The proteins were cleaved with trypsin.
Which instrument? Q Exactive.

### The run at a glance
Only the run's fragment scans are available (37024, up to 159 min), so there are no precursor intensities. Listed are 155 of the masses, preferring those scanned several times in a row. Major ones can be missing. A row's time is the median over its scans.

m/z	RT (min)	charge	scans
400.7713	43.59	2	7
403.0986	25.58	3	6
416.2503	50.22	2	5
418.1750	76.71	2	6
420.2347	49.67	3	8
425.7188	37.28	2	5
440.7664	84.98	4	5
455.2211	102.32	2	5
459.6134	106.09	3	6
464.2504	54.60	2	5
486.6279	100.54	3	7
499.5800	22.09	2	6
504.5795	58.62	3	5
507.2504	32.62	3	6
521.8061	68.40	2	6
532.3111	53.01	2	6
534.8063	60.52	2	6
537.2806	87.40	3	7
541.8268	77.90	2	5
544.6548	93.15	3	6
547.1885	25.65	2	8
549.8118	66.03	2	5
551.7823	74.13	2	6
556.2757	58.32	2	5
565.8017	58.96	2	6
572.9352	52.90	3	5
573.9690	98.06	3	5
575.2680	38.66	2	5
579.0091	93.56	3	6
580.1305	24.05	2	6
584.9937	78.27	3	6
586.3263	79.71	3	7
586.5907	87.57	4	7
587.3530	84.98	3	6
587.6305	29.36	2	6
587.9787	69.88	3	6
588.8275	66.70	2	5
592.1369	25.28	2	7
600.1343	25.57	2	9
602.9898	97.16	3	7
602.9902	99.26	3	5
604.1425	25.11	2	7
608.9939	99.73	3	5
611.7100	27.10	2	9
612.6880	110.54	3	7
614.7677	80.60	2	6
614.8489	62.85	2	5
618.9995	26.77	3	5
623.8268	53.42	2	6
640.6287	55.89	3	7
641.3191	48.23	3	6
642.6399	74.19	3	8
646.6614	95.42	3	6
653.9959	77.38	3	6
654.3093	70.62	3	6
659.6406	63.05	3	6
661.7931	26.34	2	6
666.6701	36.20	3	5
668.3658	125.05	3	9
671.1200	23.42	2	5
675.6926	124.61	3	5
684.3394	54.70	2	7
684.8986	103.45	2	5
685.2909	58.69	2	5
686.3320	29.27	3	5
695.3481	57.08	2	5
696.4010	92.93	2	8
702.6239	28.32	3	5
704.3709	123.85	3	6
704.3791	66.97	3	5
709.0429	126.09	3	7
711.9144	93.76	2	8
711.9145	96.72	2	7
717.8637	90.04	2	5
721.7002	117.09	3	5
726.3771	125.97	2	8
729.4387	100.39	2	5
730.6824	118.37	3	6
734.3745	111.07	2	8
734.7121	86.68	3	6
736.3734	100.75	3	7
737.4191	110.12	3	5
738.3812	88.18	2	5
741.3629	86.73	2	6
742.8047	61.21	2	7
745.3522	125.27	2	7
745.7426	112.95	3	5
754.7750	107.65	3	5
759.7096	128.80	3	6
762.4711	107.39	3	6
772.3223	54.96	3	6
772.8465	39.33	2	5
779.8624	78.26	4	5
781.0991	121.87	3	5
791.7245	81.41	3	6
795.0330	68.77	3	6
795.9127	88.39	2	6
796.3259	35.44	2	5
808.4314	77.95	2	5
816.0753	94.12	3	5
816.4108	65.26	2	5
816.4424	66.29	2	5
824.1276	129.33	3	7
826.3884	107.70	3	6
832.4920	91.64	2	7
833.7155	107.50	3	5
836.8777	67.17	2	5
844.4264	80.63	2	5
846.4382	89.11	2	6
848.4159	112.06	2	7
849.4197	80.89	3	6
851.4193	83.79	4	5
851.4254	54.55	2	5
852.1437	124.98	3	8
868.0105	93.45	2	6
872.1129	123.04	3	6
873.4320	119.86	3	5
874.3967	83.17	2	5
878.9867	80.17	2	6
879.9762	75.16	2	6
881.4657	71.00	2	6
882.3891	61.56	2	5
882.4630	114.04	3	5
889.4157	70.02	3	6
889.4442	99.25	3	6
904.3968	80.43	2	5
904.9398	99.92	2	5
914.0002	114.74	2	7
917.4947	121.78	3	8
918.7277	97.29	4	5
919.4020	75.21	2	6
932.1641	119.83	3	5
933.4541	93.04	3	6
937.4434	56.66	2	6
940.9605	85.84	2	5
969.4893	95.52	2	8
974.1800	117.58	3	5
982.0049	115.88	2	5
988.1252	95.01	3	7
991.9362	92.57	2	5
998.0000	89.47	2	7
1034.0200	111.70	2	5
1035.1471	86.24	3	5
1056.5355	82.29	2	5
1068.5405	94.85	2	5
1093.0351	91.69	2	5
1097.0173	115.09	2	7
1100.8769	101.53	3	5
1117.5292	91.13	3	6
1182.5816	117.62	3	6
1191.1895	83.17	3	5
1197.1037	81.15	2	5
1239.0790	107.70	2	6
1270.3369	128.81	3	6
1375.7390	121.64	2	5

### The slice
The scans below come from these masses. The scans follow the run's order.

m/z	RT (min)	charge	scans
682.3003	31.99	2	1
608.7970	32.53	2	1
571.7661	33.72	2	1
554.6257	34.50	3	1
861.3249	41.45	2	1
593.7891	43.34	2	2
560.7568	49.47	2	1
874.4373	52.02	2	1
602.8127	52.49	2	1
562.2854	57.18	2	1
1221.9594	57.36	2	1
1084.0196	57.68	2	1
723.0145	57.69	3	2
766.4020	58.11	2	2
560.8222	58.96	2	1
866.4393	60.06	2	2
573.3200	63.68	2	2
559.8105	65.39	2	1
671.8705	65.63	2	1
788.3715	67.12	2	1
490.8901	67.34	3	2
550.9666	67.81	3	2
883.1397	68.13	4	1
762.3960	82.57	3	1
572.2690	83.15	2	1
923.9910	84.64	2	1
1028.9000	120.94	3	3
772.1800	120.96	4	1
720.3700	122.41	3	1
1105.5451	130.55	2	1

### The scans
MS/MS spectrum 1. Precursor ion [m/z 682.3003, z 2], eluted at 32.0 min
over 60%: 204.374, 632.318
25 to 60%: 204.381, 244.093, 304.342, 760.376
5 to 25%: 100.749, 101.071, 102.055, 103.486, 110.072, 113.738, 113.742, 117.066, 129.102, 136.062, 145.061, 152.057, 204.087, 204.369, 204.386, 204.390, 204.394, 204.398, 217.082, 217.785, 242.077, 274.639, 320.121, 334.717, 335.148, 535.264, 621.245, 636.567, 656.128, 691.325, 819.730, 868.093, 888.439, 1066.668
What it could be:
#1 GSDDTQQPSLC[Carbamidomethyl]R (secure, 99%)
Peak labels: y5 (632.318) | y6 (760.376) | y4 (535.264) | b3-H2O (242.077) | b2 (145.061) | y7 (888.439) | a2 (117.066) | y2 (335.148) | imm Q (101.071)

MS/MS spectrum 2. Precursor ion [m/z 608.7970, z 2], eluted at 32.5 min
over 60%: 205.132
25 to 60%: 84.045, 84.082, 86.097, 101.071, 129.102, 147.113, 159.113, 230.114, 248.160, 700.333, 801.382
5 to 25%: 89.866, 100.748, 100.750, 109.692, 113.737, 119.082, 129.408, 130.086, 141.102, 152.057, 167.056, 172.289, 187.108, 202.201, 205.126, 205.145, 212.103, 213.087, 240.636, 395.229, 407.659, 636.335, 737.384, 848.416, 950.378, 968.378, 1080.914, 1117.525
What it could be:
#1 VSTQTSM[Oxidation]ATFK (secure, 98%)
Peak labels: y1 (147.113) | y7 (801.382) | y1-H2O (129.102) | imm Q-NH3 (84.045) | a2 (159.113) | imm K-NH3 (84.082) | imm Q (101.071) | y6 (700.333) | b2 (187.108) | y1-NH3 (130.086) | y7-CH4SO (737.384) | y6-CH4SO (636.335) | y3 (395.229) | y10 (1117.525)

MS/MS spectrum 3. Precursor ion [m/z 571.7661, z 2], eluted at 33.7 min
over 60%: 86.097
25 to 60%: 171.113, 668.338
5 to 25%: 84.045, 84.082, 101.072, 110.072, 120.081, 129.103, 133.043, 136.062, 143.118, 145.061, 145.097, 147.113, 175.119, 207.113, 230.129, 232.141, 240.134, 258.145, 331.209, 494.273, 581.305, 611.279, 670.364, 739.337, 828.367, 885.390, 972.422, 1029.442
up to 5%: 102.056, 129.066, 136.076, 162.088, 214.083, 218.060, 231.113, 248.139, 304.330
What it could be:
#1 LGSGC[Carbamidomethyl]SSYVGR (secure, 99%)
Peak labels: imm L/I (86.097) | y6 (668.338) | b2 (171.113) | y2 (232.141) | y5 (581.305) | y10 (1029.442) | y8 (885.390) | y9 (972.422) | y1 (175.119) | imm C(cam) (133.043) | y7 (828.367) | y4 (494.273) | y3 (331.209) | a2 (143.118) | int GS (145.061) | b3 (258.145) | b3-H2O (240.134) | imm Y (136.076) | int GC[Carbamidomethyl] (218.060)

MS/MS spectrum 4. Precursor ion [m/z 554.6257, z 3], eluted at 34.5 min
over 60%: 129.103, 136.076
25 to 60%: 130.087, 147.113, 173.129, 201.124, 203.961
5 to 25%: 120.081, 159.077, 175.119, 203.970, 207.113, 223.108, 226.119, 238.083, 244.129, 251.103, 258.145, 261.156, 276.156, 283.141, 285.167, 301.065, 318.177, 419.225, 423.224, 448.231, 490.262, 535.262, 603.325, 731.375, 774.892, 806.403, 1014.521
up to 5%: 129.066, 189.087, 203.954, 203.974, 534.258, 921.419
What it could be:
#1 ISYAGRPPAASTATGNK (secure, 99%)
Peak labels: imm Y (136.076) | y1-H2O (129.103) | y1 (147.113) | a2 (173.129) | b2 (201.124) | y1-NH3 (130.087) | int SY-CO (223.108) | y4 (419.225) | y3 (318.177) | y2 (261.156) | y11 (1014.521) | y2-NH3 (244.129) | int YAGR (448.231) | y16²⁺ (774.892) | int SY (251.103) | int AS (159.077) | y15²⁺ (731.375) | int AGR (285.167) | y5 (490.262) | int AG (129.066) | int ST (189.087)

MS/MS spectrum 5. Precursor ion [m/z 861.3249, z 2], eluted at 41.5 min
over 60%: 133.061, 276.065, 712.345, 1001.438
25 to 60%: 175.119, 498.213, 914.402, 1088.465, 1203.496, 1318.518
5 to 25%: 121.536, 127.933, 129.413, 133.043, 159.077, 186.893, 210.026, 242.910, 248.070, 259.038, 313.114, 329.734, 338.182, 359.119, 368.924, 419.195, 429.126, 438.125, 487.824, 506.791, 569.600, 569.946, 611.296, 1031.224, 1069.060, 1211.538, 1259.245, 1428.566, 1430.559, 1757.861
What it could be:
#1 DC[Carbamidomethyl]QDDSSSDTLC[Carbamidomethyl]YR (secure, 99%)
Peak labels: b2 (276.065) | y8 (1001.438) | y5 (712.345) | y11 (1318.518) | y9 (1088.465) | y1 (175.119) | y7 (914.402) | y3 (498.213) | y10 (1203.496) | a2 (248.070) | y2 (338.182) | int QDD (359.119) | y4 (611.296) | y12-H2O (1428.566) | imm C(cam) (133.043)

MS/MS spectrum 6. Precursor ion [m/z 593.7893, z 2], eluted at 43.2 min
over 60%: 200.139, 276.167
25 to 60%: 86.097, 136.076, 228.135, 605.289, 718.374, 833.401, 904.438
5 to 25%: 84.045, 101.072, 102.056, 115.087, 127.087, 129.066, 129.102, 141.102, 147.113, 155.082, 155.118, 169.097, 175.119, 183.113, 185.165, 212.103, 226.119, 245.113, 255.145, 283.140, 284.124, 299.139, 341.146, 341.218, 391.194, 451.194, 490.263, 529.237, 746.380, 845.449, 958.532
What it could be:
#1 AGGPADIDVDTR (secure, 99%)
Peak labels: y2 (276.167) | imm L/I (86.097) | y7 (833.401) | y5 (605.289) | y6 (718.374) | y8 (904.438) | int GP (155.082) | int PAD (284.124) | int PA-CO (141.102) | y4 (490.263) | int GP-CO (127.087) | b2 (129.066) | int GPAD (341.146) | int PA (169.097) | int GPA (226.119) | int GGP (212.103) | y1 (175.119) | b4 (283.140) | a2 (101.072) | y3 (391.194) | a4 (255.145) | b6-H2O (451.194)

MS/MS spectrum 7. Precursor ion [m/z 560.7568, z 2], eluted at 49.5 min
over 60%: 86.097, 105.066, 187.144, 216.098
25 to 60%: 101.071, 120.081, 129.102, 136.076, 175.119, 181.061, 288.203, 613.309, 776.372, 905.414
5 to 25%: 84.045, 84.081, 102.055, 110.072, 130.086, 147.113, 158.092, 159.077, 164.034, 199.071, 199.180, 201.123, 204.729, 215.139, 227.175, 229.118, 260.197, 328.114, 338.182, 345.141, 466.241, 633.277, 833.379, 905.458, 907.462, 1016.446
What it could be:
#1 SQEYFQYR (secure, 98%)
Peak labels: b2 (216.098) | y6 (905.414) | y5 (776.372) | y1 (175.119) | y4 (613.309) | imm Q (101.071) | imm F (120.081) | imm Y (136.076) | b2-NH3 (199.071) | y3 (466.241) | imm E-H2O (84.045) | imm E (102.055) | b3-NH3 (328.114) | y2 (338.182) | b3 (345.141) | y7-NH3 (1016.446) | y1-NH3 (158.092)

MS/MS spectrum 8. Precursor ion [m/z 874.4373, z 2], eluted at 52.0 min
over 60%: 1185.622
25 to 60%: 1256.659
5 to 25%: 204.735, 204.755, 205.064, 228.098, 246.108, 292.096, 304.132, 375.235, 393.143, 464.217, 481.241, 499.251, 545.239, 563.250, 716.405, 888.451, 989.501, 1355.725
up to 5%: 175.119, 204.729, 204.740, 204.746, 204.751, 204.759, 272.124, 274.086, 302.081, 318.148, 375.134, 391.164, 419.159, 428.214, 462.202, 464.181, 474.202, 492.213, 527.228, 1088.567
What it could be:
#1 TSGM[Oxidation]VAPVTGDNNISIR (secure, 99%)
Peak labels: y11 (1185.622) | y12 (1256.659) | b4 (393.143) | y9 (989.501) | y6 (716.405) | b6-CH4SO (499.251) | int GM[Oxidation] (205.064) | b6-H2O (545.239) | int GM[Oxidation]V (304.132) | b3 (246.108) | y3 (375.235) | int SGM[Oxidation] (292.096) | a5 (464.217) | b3-H2O (228.098) | y13 (1355.725) | y8 (888.451) | b6 (563.250) | int SGM[Oxidation]V (391.164) | y1 (175.119) | b4-H2O (375.134) | b5-CH4SO (428.214) | b5 (492.213) | b5-H2O (474.202) | int M[Oxidation]VA (318.148) | y10 (1088.567) | int SGM[Oxidation]-H2O (274.086)

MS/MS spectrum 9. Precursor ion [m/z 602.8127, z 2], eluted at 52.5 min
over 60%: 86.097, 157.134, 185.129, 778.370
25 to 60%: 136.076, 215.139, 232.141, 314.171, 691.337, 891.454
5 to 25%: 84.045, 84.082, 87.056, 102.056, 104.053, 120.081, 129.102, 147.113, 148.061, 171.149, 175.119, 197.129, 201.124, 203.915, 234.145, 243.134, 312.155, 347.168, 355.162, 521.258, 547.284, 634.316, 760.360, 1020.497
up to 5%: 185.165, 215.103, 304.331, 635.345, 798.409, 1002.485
What it could be:
#1 ALELSGSSIDGR (secure, 99%)
Peak labels: a2 (157.134) | b2 (185.129) | imm L/I (86.097) | y8 (778.370) | y2 (232.141) | int LE-CO (215.139) | b3 (314.171) | y7 (691.337) | y9 (891.454) | int LE (243.134) | y10 (1020.497) | imm E (102.056) | y5 (547.284) | y6 (634.316) | y1 (175.119) | imm E-H2O (84.045) | y8-H2O (760.360) | y3 (347.168) | int LS (201.124) | y10-H2O (1002.485)

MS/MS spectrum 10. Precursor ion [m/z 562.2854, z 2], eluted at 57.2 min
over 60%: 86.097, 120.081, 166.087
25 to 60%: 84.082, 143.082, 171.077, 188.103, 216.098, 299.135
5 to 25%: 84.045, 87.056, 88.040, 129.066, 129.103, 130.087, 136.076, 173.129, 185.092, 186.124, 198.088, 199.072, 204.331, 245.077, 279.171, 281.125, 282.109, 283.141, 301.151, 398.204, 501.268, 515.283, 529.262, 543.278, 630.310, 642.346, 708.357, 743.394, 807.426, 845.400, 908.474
What it could be:
#1 NTTVGKDELF (secure, 99%)
Peak labels: imm L/I (86.097) | imm F (120.081) | y1 (166.087) | b2 (216.098) | a2 (188.103) | b3-H2O (299.135) | imm K-NH3 (84.082) | y6 (708.357) | int GK (186.124) | y7 (807.426) | imm D (88.040) | imm E-H2O (84.045) | a1 (87.056) | b2-H2O (198.088) | b8 (845.400) | int DE (245.077) | b4-H2O (398.204) | b2-NH3 (199.072) | int GKD (301.151) | y8 (908.474) | y2 (279.171)

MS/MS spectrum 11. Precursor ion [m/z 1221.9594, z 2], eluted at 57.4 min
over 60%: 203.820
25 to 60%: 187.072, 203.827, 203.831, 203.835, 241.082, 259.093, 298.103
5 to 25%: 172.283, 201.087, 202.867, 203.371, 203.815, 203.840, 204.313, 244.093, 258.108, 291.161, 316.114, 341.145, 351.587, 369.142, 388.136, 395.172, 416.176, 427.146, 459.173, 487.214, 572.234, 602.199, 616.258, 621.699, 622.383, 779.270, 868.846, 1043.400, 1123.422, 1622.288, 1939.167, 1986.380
What it could be: no peptide assigned

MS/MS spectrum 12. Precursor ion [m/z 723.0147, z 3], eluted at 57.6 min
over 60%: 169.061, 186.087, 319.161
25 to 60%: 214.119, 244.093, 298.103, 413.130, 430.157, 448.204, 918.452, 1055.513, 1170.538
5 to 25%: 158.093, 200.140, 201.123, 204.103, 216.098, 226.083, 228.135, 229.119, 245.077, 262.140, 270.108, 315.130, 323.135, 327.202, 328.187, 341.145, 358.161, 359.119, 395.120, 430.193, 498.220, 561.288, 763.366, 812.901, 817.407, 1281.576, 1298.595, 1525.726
What it could be:
#1 ANEDIVNLQDHTQQLEGDK (secure, 99%)
Peak labels: b2 (186.087) | y3 (319.161) | b2-NH3 (169.061) | b4-NH3 (413.130) | b3-NH3 (298.103) | int VN (214.119) | y4 (448.204) | y8 (918.452) | int NE (244.093) | y9 (1055.513) | b4 (430.157) | y10 (1170.538) | int ED (245.077) | y14²⁺ (812.901) | b3 (315.130) | int IVN (327.202) | int DI-CO (201.123) | int NED (359.119) | y5 (561.288) | int DI (229.119) | y11 (1298.595) | y13²⁺ (763.366) | y2 (262.140) | y4-H2O (430.193) | int NL-CO (200.140) | int EDI (358.161) | a2 (158.093) | int NL (228.135) | int NE-H2O (226.083) | y13 (1525.726) | y7 (817.407) | int DIV (328.187) | y11-NH3 (1281.576) | int NE-CO (216.098)

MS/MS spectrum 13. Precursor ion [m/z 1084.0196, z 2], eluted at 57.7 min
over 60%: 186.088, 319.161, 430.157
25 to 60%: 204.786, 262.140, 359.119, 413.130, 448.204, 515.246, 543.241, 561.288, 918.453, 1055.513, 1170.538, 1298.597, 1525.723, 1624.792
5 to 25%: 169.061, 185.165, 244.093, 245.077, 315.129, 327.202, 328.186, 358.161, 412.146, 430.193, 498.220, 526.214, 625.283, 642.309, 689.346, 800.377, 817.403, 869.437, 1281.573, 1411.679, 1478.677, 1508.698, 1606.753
The same neutral mass as scan 12, in a different charge state and at about the same time. The peaks in common include scan 12's y4, y5, y7, y8, y9, y10, y11 and y13.
What it could be:
#1 ANEDIVNLQDHTQQLEGDK (secure, 99%)
Peak labels: b4 (430.157) | y3 (319.161) | b2 (186.088) | b5 (543.241) | y13 (1525.723) | y5 (561.288) | y9 (1055.513) | a5 (515.246) | y8 (918.453) | y10 (1170.538) | y4 (448.204) | y14 (1624.792) | y11 (1298.597) | int NED (359.119) | b4-NH3 (413.130) | y2 (262.140) | y12 (1411.679) | b3 (315.129) | y6 (689.346) | b6 (642.309) | y4-H2O (430.193) | int NE (244.093) | b14 (1606.753) | y11-NH3 (1281.573) | int IVN (327.202) | b4-H2O (412.146) | b2-NH3 (169.061) | b5-NH3 (526.214) | int DIV (328.186) | y13-NH3 (1508.698) | b13 (1478.677) | b8 (869.437) | y7 (817.403) | int ED (245.077) | int EDI (358.161) | y7-NH3 (800.377)

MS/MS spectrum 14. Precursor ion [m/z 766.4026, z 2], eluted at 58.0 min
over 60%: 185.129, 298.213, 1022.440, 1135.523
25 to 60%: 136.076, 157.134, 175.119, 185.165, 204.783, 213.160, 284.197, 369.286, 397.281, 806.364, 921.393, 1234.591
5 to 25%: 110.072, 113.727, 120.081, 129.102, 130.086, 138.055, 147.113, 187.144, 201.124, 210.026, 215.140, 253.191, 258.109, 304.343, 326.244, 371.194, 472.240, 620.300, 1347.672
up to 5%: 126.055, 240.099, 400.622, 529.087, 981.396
What it could be:
#1 IAIVITDGEQTTDR (secure, 99%)
Peak labels: b3 (298.213) | b2 (185.129) | y10 (1135.523) | y9 (1022.440) | y7 (806.364) | y11 (1234.591) | b4 (397.281) | int IV-CO (185.165) | a2 (157.134) | y1 (175.119) | int IV (213.160) | y8 (921.393) | int AIV (284.197) | a4 (369.286) | int IT (215.140) | int IT-CO (187.144) | y5 (620.300) | int IVI (326.244) | y12 (1347.672) | int EQ (258.109) | int EQ-H2O (240.099)

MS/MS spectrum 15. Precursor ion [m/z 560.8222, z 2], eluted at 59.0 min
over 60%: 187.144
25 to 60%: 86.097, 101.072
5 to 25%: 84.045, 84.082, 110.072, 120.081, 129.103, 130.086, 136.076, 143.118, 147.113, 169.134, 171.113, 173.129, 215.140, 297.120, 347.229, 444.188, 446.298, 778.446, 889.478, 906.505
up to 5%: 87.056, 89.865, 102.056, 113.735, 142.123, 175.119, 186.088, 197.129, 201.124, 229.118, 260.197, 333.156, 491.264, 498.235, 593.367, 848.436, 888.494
What it could be:
#1 TIQGQFVSLK (secure, 99%)
Peak labels: a2 (187.144) | imm L/I (86.097) | imm Q (101.072) | imm Q-NH3 (84.045) | y7 (778.446) | imm F (120.081) | y3 (347.229) | y1-H2O (129.103) | b2 (215.140) | y1 (147.113) | y8-NH3 (889.478) | y8 (906.505) | int SL-CO (173.129) | imm K-NH3 (84.082) | y1-NH3 (130.086) | y4 (446.298) | int SL (201.124) | int QG (186.088) | b2-H2O (197.129) | y2 (260.197) | y5 (593.367) | y8-H2O (888.494) | int GQF (333.156)

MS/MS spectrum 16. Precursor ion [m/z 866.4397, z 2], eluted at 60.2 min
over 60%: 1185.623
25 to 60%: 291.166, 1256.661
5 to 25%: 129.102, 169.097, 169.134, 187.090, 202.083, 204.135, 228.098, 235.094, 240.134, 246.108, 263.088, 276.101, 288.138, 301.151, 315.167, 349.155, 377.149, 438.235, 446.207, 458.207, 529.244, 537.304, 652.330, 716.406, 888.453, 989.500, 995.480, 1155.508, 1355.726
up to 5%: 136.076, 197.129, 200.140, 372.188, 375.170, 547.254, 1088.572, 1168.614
Compared with scan 8, the neutral mass is about 16.00 Da lighter. Shared peaks include scan 8's b3, y6, y8, y9, y10, y11, y12 and y13. Shifted by that mass: scan 8's b4 to 377.149, b6 to 547.254.
What it could be:
#1 TSGMVAPVTGDNNISIR (secure, 99%)
Peak labels: y11 (1185.623) | y12 (1256.661) | b3 (246.108) | y13 (1355.726) | y9 (989.500) | b6-H2O (529.244) | b3-H2O (228.098) | y8 (888.453) | b4 (377.149) | int PV-CO (169.134) | b5-H2O (458.207) | int NIS (315.167) | int SGM (276.101) | y6 (716.406) | int GMV (288.138) | int AP (169.097) | a4 (349.155) | int PV (197.129) | b6 (547.254) | int SGMV (375.170) | y10 (1088.572)

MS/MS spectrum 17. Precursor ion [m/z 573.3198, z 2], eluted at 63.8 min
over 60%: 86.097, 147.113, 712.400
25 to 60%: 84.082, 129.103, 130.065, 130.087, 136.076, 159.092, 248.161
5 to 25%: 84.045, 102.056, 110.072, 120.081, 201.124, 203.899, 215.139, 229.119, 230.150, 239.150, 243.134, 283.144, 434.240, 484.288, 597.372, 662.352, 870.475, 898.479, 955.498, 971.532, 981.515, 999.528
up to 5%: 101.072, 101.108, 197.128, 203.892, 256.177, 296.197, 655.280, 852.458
What it could be:
#1 VRLDIDWTK (secure, 99%)
Peak labels: b6 (712.400) | imm L/I (86.097) | y1 (147.113) | y1-H2O (129.103) | imm W (159.092) | imm K-NH3 (84.082) | y1-NH3 (130.087) | y2 (248.161) | b7 (898.479) | b4 (484.288) | y3 (434.240) | b2-NH3 (239.150) | y2-H2O (230.150) | b8 (999.528) | int LD-CO (201.124) | a8 (971.532) | b8-H2O (981.515) | int LD (229.119) | y5 (662.352) | b5 (597.372) | imm K (101.108) | b2 (256.177)

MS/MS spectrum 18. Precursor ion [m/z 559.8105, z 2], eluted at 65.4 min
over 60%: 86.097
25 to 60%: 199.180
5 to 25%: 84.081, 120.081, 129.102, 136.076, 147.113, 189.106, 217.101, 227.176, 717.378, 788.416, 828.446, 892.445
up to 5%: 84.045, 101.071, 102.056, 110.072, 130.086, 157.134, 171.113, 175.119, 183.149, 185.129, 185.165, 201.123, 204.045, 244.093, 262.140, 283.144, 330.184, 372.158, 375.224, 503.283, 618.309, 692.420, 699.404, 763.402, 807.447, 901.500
What it could be:
#1 LLELM[Oxidation]LQDK (favoured, 80%)
Peak labels: imm L/I (86.097) | a2 (199.180) | y1 (147.113) | b2 (227.176) | y1-H2O (129.102) | imm K-NH3 (84.081) | y7-CH4SO (828.446) | y7 (892.445) | y2 (262.140) | imm E-H2O (84.045) | y1-NH3 (130.086) | y6-CH4SO (699.404) | int QD (244.093) | imm E (102.056) | y6 (763.402) | y4 (503.283) | imm Q (101.071)

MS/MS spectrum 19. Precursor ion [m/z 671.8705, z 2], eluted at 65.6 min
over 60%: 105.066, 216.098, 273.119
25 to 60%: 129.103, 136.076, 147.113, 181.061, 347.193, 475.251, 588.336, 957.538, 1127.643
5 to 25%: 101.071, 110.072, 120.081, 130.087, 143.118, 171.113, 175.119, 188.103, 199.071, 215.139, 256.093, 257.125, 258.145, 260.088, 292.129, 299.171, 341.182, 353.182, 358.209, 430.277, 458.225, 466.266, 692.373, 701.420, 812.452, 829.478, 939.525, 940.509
What it could be:
#1 SQGIQQLLQAEK (secure, 99%)
Peak labels: b2 (216.098) | b3 (273.119) | y10 (1127.643) | y1-H2O (129.103) | y3 (347.193) | y4 (475.251) | y1 (147.113) | y5 (588.336) | y8 (957.538) | imm Q (101.071) | y6 (701.420) | y7 (829.478) | y8-NH3 (940.509) | int GI-CO (143.118) | y1-NH3 (130.087) | y4-NH3 (458.225) | b2-NH3 (199.071) | y7-NH3 (812.452) | int QQ (257.125) | b3-NH3 (256.093) | y8-H2O (939.525) | a2 (188.103) | y2-H2O (258.145) | int GI (171.113) | int QGI (299.171)

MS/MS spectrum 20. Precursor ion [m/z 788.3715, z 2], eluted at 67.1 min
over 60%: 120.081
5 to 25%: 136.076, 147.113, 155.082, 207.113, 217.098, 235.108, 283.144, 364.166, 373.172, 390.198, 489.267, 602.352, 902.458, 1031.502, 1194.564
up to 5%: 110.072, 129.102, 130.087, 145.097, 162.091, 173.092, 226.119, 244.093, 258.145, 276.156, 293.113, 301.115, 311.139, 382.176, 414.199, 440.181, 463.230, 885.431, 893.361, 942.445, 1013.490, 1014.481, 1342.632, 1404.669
What it could be:
#1 FSFYENGELVNEK (secure, 99%)
Peak labels: imm F (120.081) | imm Y (136.076) | y3 (390.198) | a2 (207.113) | int FY-CO (283.144) | b3-H2O (364.166) | b2 (235.108) | y9 (1031.502) | y8 (902.458) | y4 (489.267) | y10 (1194.564) | b2-H2O (217.098) | y5 (602.352) | y1 (147.113) | y3-NH3 (373.172) | int YE (293.113) | y1-H2O (129.102) | y9-H2O (1013.490) | y2 (276.156) | int FY (311.139) | y2-H2O (258.145) | b3 (382.176) | y1-NH3 (130.087) | int EN (244.093) | y9-NH3 (1014.481) | y8-NH3 (885.431) | int ENG (301.115) | int FYE (440.181) | int NGEL (414.199)

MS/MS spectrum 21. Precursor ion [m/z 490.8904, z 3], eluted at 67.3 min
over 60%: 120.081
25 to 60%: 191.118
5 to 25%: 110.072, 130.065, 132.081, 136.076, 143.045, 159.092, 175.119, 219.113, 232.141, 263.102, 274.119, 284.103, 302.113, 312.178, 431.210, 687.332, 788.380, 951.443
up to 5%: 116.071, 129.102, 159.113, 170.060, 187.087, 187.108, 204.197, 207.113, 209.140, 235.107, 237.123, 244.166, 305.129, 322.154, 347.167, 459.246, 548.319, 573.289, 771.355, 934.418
What it could be:
#1 AFDWYTNNFHR (secure, 99%)
Peak labels: imm F (120.081) | a2 (191.118) | int DW-CO (274.119) | imm W (159.092) | y6 (788.380) | imm Y (136.076) | y1 (175.119) | int DW (302.113) | y7 (951.443) | imm H (110.072) | int FD (263.102) | b2 (219.113) | y5 (687.332) | y2 (312.178) | int FD-CO (235.107) | y3 (459.246) | y4 (573.289) | y7-NH3 (934.418) | y6-NH3 (771.355)

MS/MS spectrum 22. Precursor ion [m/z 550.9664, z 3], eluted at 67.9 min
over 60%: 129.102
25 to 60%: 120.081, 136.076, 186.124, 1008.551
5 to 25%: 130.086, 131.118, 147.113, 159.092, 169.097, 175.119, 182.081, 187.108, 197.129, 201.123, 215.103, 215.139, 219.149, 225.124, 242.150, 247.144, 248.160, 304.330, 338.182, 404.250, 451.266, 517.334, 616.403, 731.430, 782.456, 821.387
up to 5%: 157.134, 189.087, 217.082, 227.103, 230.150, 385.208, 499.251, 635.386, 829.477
What it could be:
#1 VFAKDEMVDVIGVTK (secure, 99%)
Peak labels: y1-H2O (129.102) | imm F (120.081) | a2 (219.149) | y4 (404.250) | y2 (248.160) | y7 (731.430) | y5 (517.334) | y1 (147.113) | b7 (821.387) | y1-NH3 (130.086) | b2 (247.144) | y6 (616.403) | int DVIG (385.208) | y2-H2O (230.150)

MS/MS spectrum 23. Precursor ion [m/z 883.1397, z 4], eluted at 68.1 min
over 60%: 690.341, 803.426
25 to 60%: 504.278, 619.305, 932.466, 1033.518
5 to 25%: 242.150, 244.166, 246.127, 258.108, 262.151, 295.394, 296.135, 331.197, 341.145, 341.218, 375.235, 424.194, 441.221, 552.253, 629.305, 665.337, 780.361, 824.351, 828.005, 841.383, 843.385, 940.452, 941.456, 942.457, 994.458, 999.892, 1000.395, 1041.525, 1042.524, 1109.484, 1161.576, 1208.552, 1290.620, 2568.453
What it could be:
#1 SAHQQLDVEDVHEM[Oxidation]MDDIQ[Deamidated]EQTELADEISR picked at isotope +1 (favoured, 65%)
#2 SAHQQLDVEDVHEM[Oxidation]MDDIQEQTELADEISR picked at isotope +2 (outside chance, 10%)
#3 SAHQQLDVEDVHEMM[Oxidation]DDIQEQTELADEISR picked at isotope +2 (outside chance, 10%)
Peak labels (first sequence): y6 (690.341) | y7 (803.426) | y9 (1033.518) | y5 (619.305) | y4 (504.278) | y8 (932.466) | y2 (262.151) | b3 (296.135) | b4 (424.194) | b7 (780.361) | y3 (375.235) | int EQ (258.108) | y11 (1290.620) | y10 (1161.576) | b5 (552.253) | b6 (665.337) | int QL (242.150)

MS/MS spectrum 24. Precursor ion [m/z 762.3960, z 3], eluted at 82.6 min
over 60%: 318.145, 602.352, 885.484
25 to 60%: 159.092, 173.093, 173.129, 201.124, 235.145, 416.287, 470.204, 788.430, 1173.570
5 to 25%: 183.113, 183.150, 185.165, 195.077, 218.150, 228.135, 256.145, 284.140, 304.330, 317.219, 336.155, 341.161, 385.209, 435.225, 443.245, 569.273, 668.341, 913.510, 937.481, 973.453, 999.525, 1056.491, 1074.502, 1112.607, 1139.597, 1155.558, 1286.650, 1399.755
What it could be:
#1 ATYVAWGHSTVINPWGEVVAK (secure, 99%)
Peak labels: y8 (885.484) | b3-H2O (318.145) | y6 (602.352) | y7 (788.430) | imm W (159.092) | int PWGE (470.204) | b11 (1173.570) | y4 (416.287) | y2-NH3 (201.124) | b2 (173.093) | b3 (336.155) | y2 (218.150) | b10 (1074.502) | int IN (228.135) | b12 (1286.650) | int PW-CO (256.145) | b11-H2O (1155.558) | y3 (317.219) | y9 (999.525) | int PWGEV (569.273) | b10-H2O (1056.491) | int PW (284.140) | y10 (1112.607) | int PWGEVV (668.341) | y8²⁺ (443.245) | b4 (435.225) | b9 (973.453) | int GEVV (385.209) | y13 (1399.755) | int PWG (341.161)

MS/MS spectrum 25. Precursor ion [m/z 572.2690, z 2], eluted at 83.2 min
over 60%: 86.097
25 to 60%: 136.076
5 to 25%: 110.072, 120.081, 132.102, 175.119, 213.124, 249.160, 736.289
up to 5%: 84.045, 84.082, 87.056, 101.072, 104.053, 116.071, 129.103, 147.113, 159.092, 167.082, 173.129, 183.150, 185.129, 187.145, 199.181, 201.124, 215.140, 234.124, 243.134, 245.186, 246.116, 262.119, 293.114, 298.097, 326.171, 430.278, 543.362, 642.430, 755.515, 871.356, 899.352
What it could be:
#1 HC[Carbamidomethyl]YFGAYLI (uncertain, 40%)
Peak labels: imm L/I (86.097) | imm Y (136.076) | imm F (120.081) | b6 (736.289) | imm H (110.072) | y1 (132.102) | b7 (899.352) | y2 (245.186) | b2 (298.097) | a7 (871.356)

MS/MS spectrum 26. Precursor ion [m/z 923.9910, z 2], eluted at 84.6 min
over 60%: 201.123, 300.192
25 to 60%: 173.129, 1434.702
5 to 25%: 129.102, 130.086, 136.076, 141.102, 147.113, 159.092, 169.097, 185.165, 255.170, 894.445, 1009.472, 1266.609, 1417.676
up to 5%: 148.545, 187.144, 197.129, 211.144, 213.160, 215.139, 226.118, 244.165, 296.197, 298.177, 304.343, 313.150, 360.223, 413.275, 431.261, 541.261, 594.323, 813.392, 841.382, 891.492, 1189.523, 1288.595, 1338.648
What it could be:
#1 TVVIPAGSLDNWYANVK (secure, 99%)
Peak labels: b2 (201.123) | b3 (300.192) | a2 (173.129) | y13 (1434.702) | int VI-CO (185.165) | int PA (169.097) | y7 (894.445) | imm Y (136.076) | y1-NH3 (130.086) | y1 (147.113) | imm W (159.092) | y11 (1266.609) | y13-NH3 (1417.676) | y1-H2O (129.102) | int PA-CO (141.102) | y8 (1009.472) | int PAG (226.118) | y5 (594.323) | b4 (413.275) | y4 (431.261) | int VI (213.160) | int PAGSLD (541.261) | y3 (360.223) | int PAGS (313.150) | int IP (211.144)

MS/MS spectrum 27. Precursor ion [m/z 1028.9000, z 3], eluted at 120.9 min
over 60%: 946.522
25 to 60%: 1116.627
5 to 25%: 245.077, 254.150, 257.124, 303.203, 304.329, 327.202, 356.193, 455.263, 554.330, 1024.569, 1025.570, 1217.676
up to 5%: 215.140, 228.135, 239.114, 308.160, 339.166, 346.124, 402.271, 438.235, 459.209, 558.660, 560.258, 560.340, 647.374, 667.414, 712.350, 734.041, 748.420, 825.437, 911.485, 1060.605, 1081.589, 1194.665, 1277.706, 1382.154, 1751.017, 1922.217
What it could be:
#1 VVQQVLDELGLTLTDELTGLPTTSGTVGVK picked at isotope +1 (secure, 99%)
Peak labels: y10 (946.522) | y12 (1116.627) | b5 (554.330) | y13 (1217.676) | b4 (455.263) | int QQ (257.124) | y3 (303.203) | int VQQ (356.193) | b3 (327.202) | int DE (245.077) | b9 iso1 (1025.570) | b9 (1024.569) | b10 (1081.589) | y6 (560.340) | y8 (748.420) | int LT (215.140) | int TDE (346.124) | b6 (667.414) | y4 (402.271) | int VQ (228.135) | y7 (647.374) | b11 (1194.665) | b8 (911.485) | int LTDE (459.209) | b4-NH3 (438.235) | b12-H2O (1277.706)

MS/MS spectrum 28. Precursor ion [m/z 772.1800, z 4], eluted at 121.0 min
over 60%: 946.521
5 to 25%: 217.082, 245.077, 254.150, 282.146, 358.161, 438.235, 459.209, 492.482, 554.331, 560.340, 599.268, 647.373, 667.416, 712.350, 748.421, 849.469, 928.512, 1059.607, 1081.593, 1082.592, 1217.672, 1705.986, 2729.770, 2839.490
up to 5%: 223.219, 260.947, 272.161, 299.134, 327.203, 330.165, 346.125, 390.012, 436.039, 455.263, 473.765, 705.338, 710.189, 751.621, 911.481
What it could be:
#1 VVQQVLDELGLTLTDELTGLPTTSGTVGVK picked at isotope +2 (probable, 90%)
Peak labels: y10 (946.521) | y8 (748.421) | y6 (560.340) | b5 (554.331) | y13 (1217.672) | int DE (245.077) | b10 iso1 (1082.592) | y9 (849.469) | y7 (647.373) | int LDE (358.161) | b6 (667.416) | int TD (217.082) | y10-H2O (928.512) | int LTDE (459.209) | b4-NH3 (438.235) | y11 (1059.607) | b10 (1081.593) | y6-NH3²⁺ (272.161) | b3 (327.203) | b8 (911.481) | int LTD (330.165) | b4 (455.263) | int TDE (346.125) | y10²⁺ (473.765)

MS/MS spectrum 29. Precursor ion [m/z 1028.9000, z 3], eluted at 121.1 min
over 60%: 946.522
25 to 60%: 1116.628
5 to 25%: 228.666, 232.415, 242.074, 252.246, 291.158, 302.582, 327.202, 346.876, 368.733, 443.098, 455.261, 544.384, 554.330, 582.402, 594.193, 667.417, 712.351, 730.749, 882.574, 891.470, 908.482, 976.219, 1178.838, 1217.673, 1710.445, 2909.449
What it could be:
#1 VVQQVLDELGLTLTDELTGLPTTSGTVGVK picked at isotope +1 (uncertain, 60%)
Peak labels: y10 (946.522) | y12 (1116.628) | b5 (554.330) | y13 (1217.673) | b4 (455.261) | b6 (667.417) | b3 (327.202)

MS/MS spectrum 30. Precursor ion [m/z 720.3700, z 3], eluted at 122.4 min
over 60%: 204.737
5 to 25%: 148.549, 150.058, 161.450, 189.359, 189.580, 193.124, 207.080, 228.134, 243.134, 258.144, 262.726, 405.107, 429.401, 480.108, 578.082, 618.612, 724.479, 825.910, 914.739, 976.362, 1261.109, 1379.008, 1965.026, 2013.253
What it could be: unknown

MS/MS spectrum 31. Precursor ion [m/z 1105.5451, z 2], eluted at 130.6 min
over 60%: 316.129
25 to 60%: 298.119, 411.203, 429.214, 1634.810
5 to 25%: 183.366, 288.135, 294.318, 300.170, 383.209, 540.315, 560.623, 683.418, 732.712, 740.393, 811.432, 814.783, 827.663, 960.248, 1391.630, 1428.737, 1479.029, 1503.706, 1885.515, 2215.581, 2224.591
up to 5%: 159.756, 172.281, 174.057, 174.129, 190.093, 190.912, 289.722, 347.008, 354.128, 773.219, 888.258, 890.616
What it could be:
#1 EWLFPTSFDYLAAEASHLI (probable, 90%)
Peak labels: b2 (316.129) | b3 (429.214) | y15 (1634.810) | b2-H2O (298.119) | b3-H2O (411.203) | a2 (288.135) | y7 (740.393) | y8 (811.432) | int WL (300.170) | y5 (540.315)

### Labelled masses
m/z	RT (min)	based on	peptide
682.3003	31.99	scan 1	GSDDTQQPSLC[Carbamidomethyl]R
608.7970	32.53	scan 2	VSTQTSM[Oxidation]ATFK
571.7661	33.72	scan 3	LGSGC[Carbamidomethyl]SSYVGR
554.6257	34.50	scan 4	ISYAGRPPAASTATGNK
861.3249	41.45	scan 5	DC[Carbamidomethyl]QDDSSSDTLC[Carbamidomethyl]YR
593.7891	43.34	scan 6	AGGPADIDVDTR
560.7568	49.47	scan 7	SQEYFQYR
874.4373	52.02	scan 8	TSGM[Oxidation]VAPVTGDNNISIR
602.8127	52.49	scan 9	ALELSGSSIDGR
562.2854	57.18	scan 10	NTTVGKDELF
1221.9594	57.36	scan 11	not assigned
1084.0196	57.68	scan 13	ANEDIVNLQDHTQQLEGDK
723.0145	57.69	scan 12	ANEDIVNLQDHTQQLEGDK
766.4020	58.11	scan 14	IAIVITDGEQTTDR
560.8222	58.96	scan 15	TIQGQFVSLK
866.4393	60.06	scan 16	TSGMVAPVTGDNNISIR
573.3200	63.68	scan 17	VRLDIDWTK
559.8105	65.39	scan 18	LLELM[Oxidation]LQDK (uncertain)
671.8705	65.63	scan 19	SQGIQQLLQAEK
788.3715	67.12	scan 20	FSFYENGELVNEK
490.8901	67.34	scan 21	AFDWYTNNFHR
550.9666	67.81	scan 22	VFAKDEMVDVIGVTK
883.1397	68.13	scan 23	SAHQQLDVEDVHEM[Oxidation]MDDIQ[Deamidated]EQTELADEISR picked at isotope +1 (modification uncertain)
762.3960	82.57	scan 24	ATYVAWGHSTVINPWGEVVAK
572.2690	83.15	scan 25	HC[Carbamidomethyl]YFGAYLI (only a guess)
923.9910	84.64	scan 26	TVVIPAGSLDNWYANVK
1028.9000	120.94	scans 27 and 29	VVQQVLDELGLTLTDELTGLPTTSGTVGVK picked at isotope +1
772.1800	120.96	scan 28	VVQQVLDELGLTLTDELTGLPTTSGTVGVK picked at isotope +2
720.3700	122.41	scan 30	not assigned
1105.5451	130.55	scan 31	EWLFPTSFDYLAAEASHLI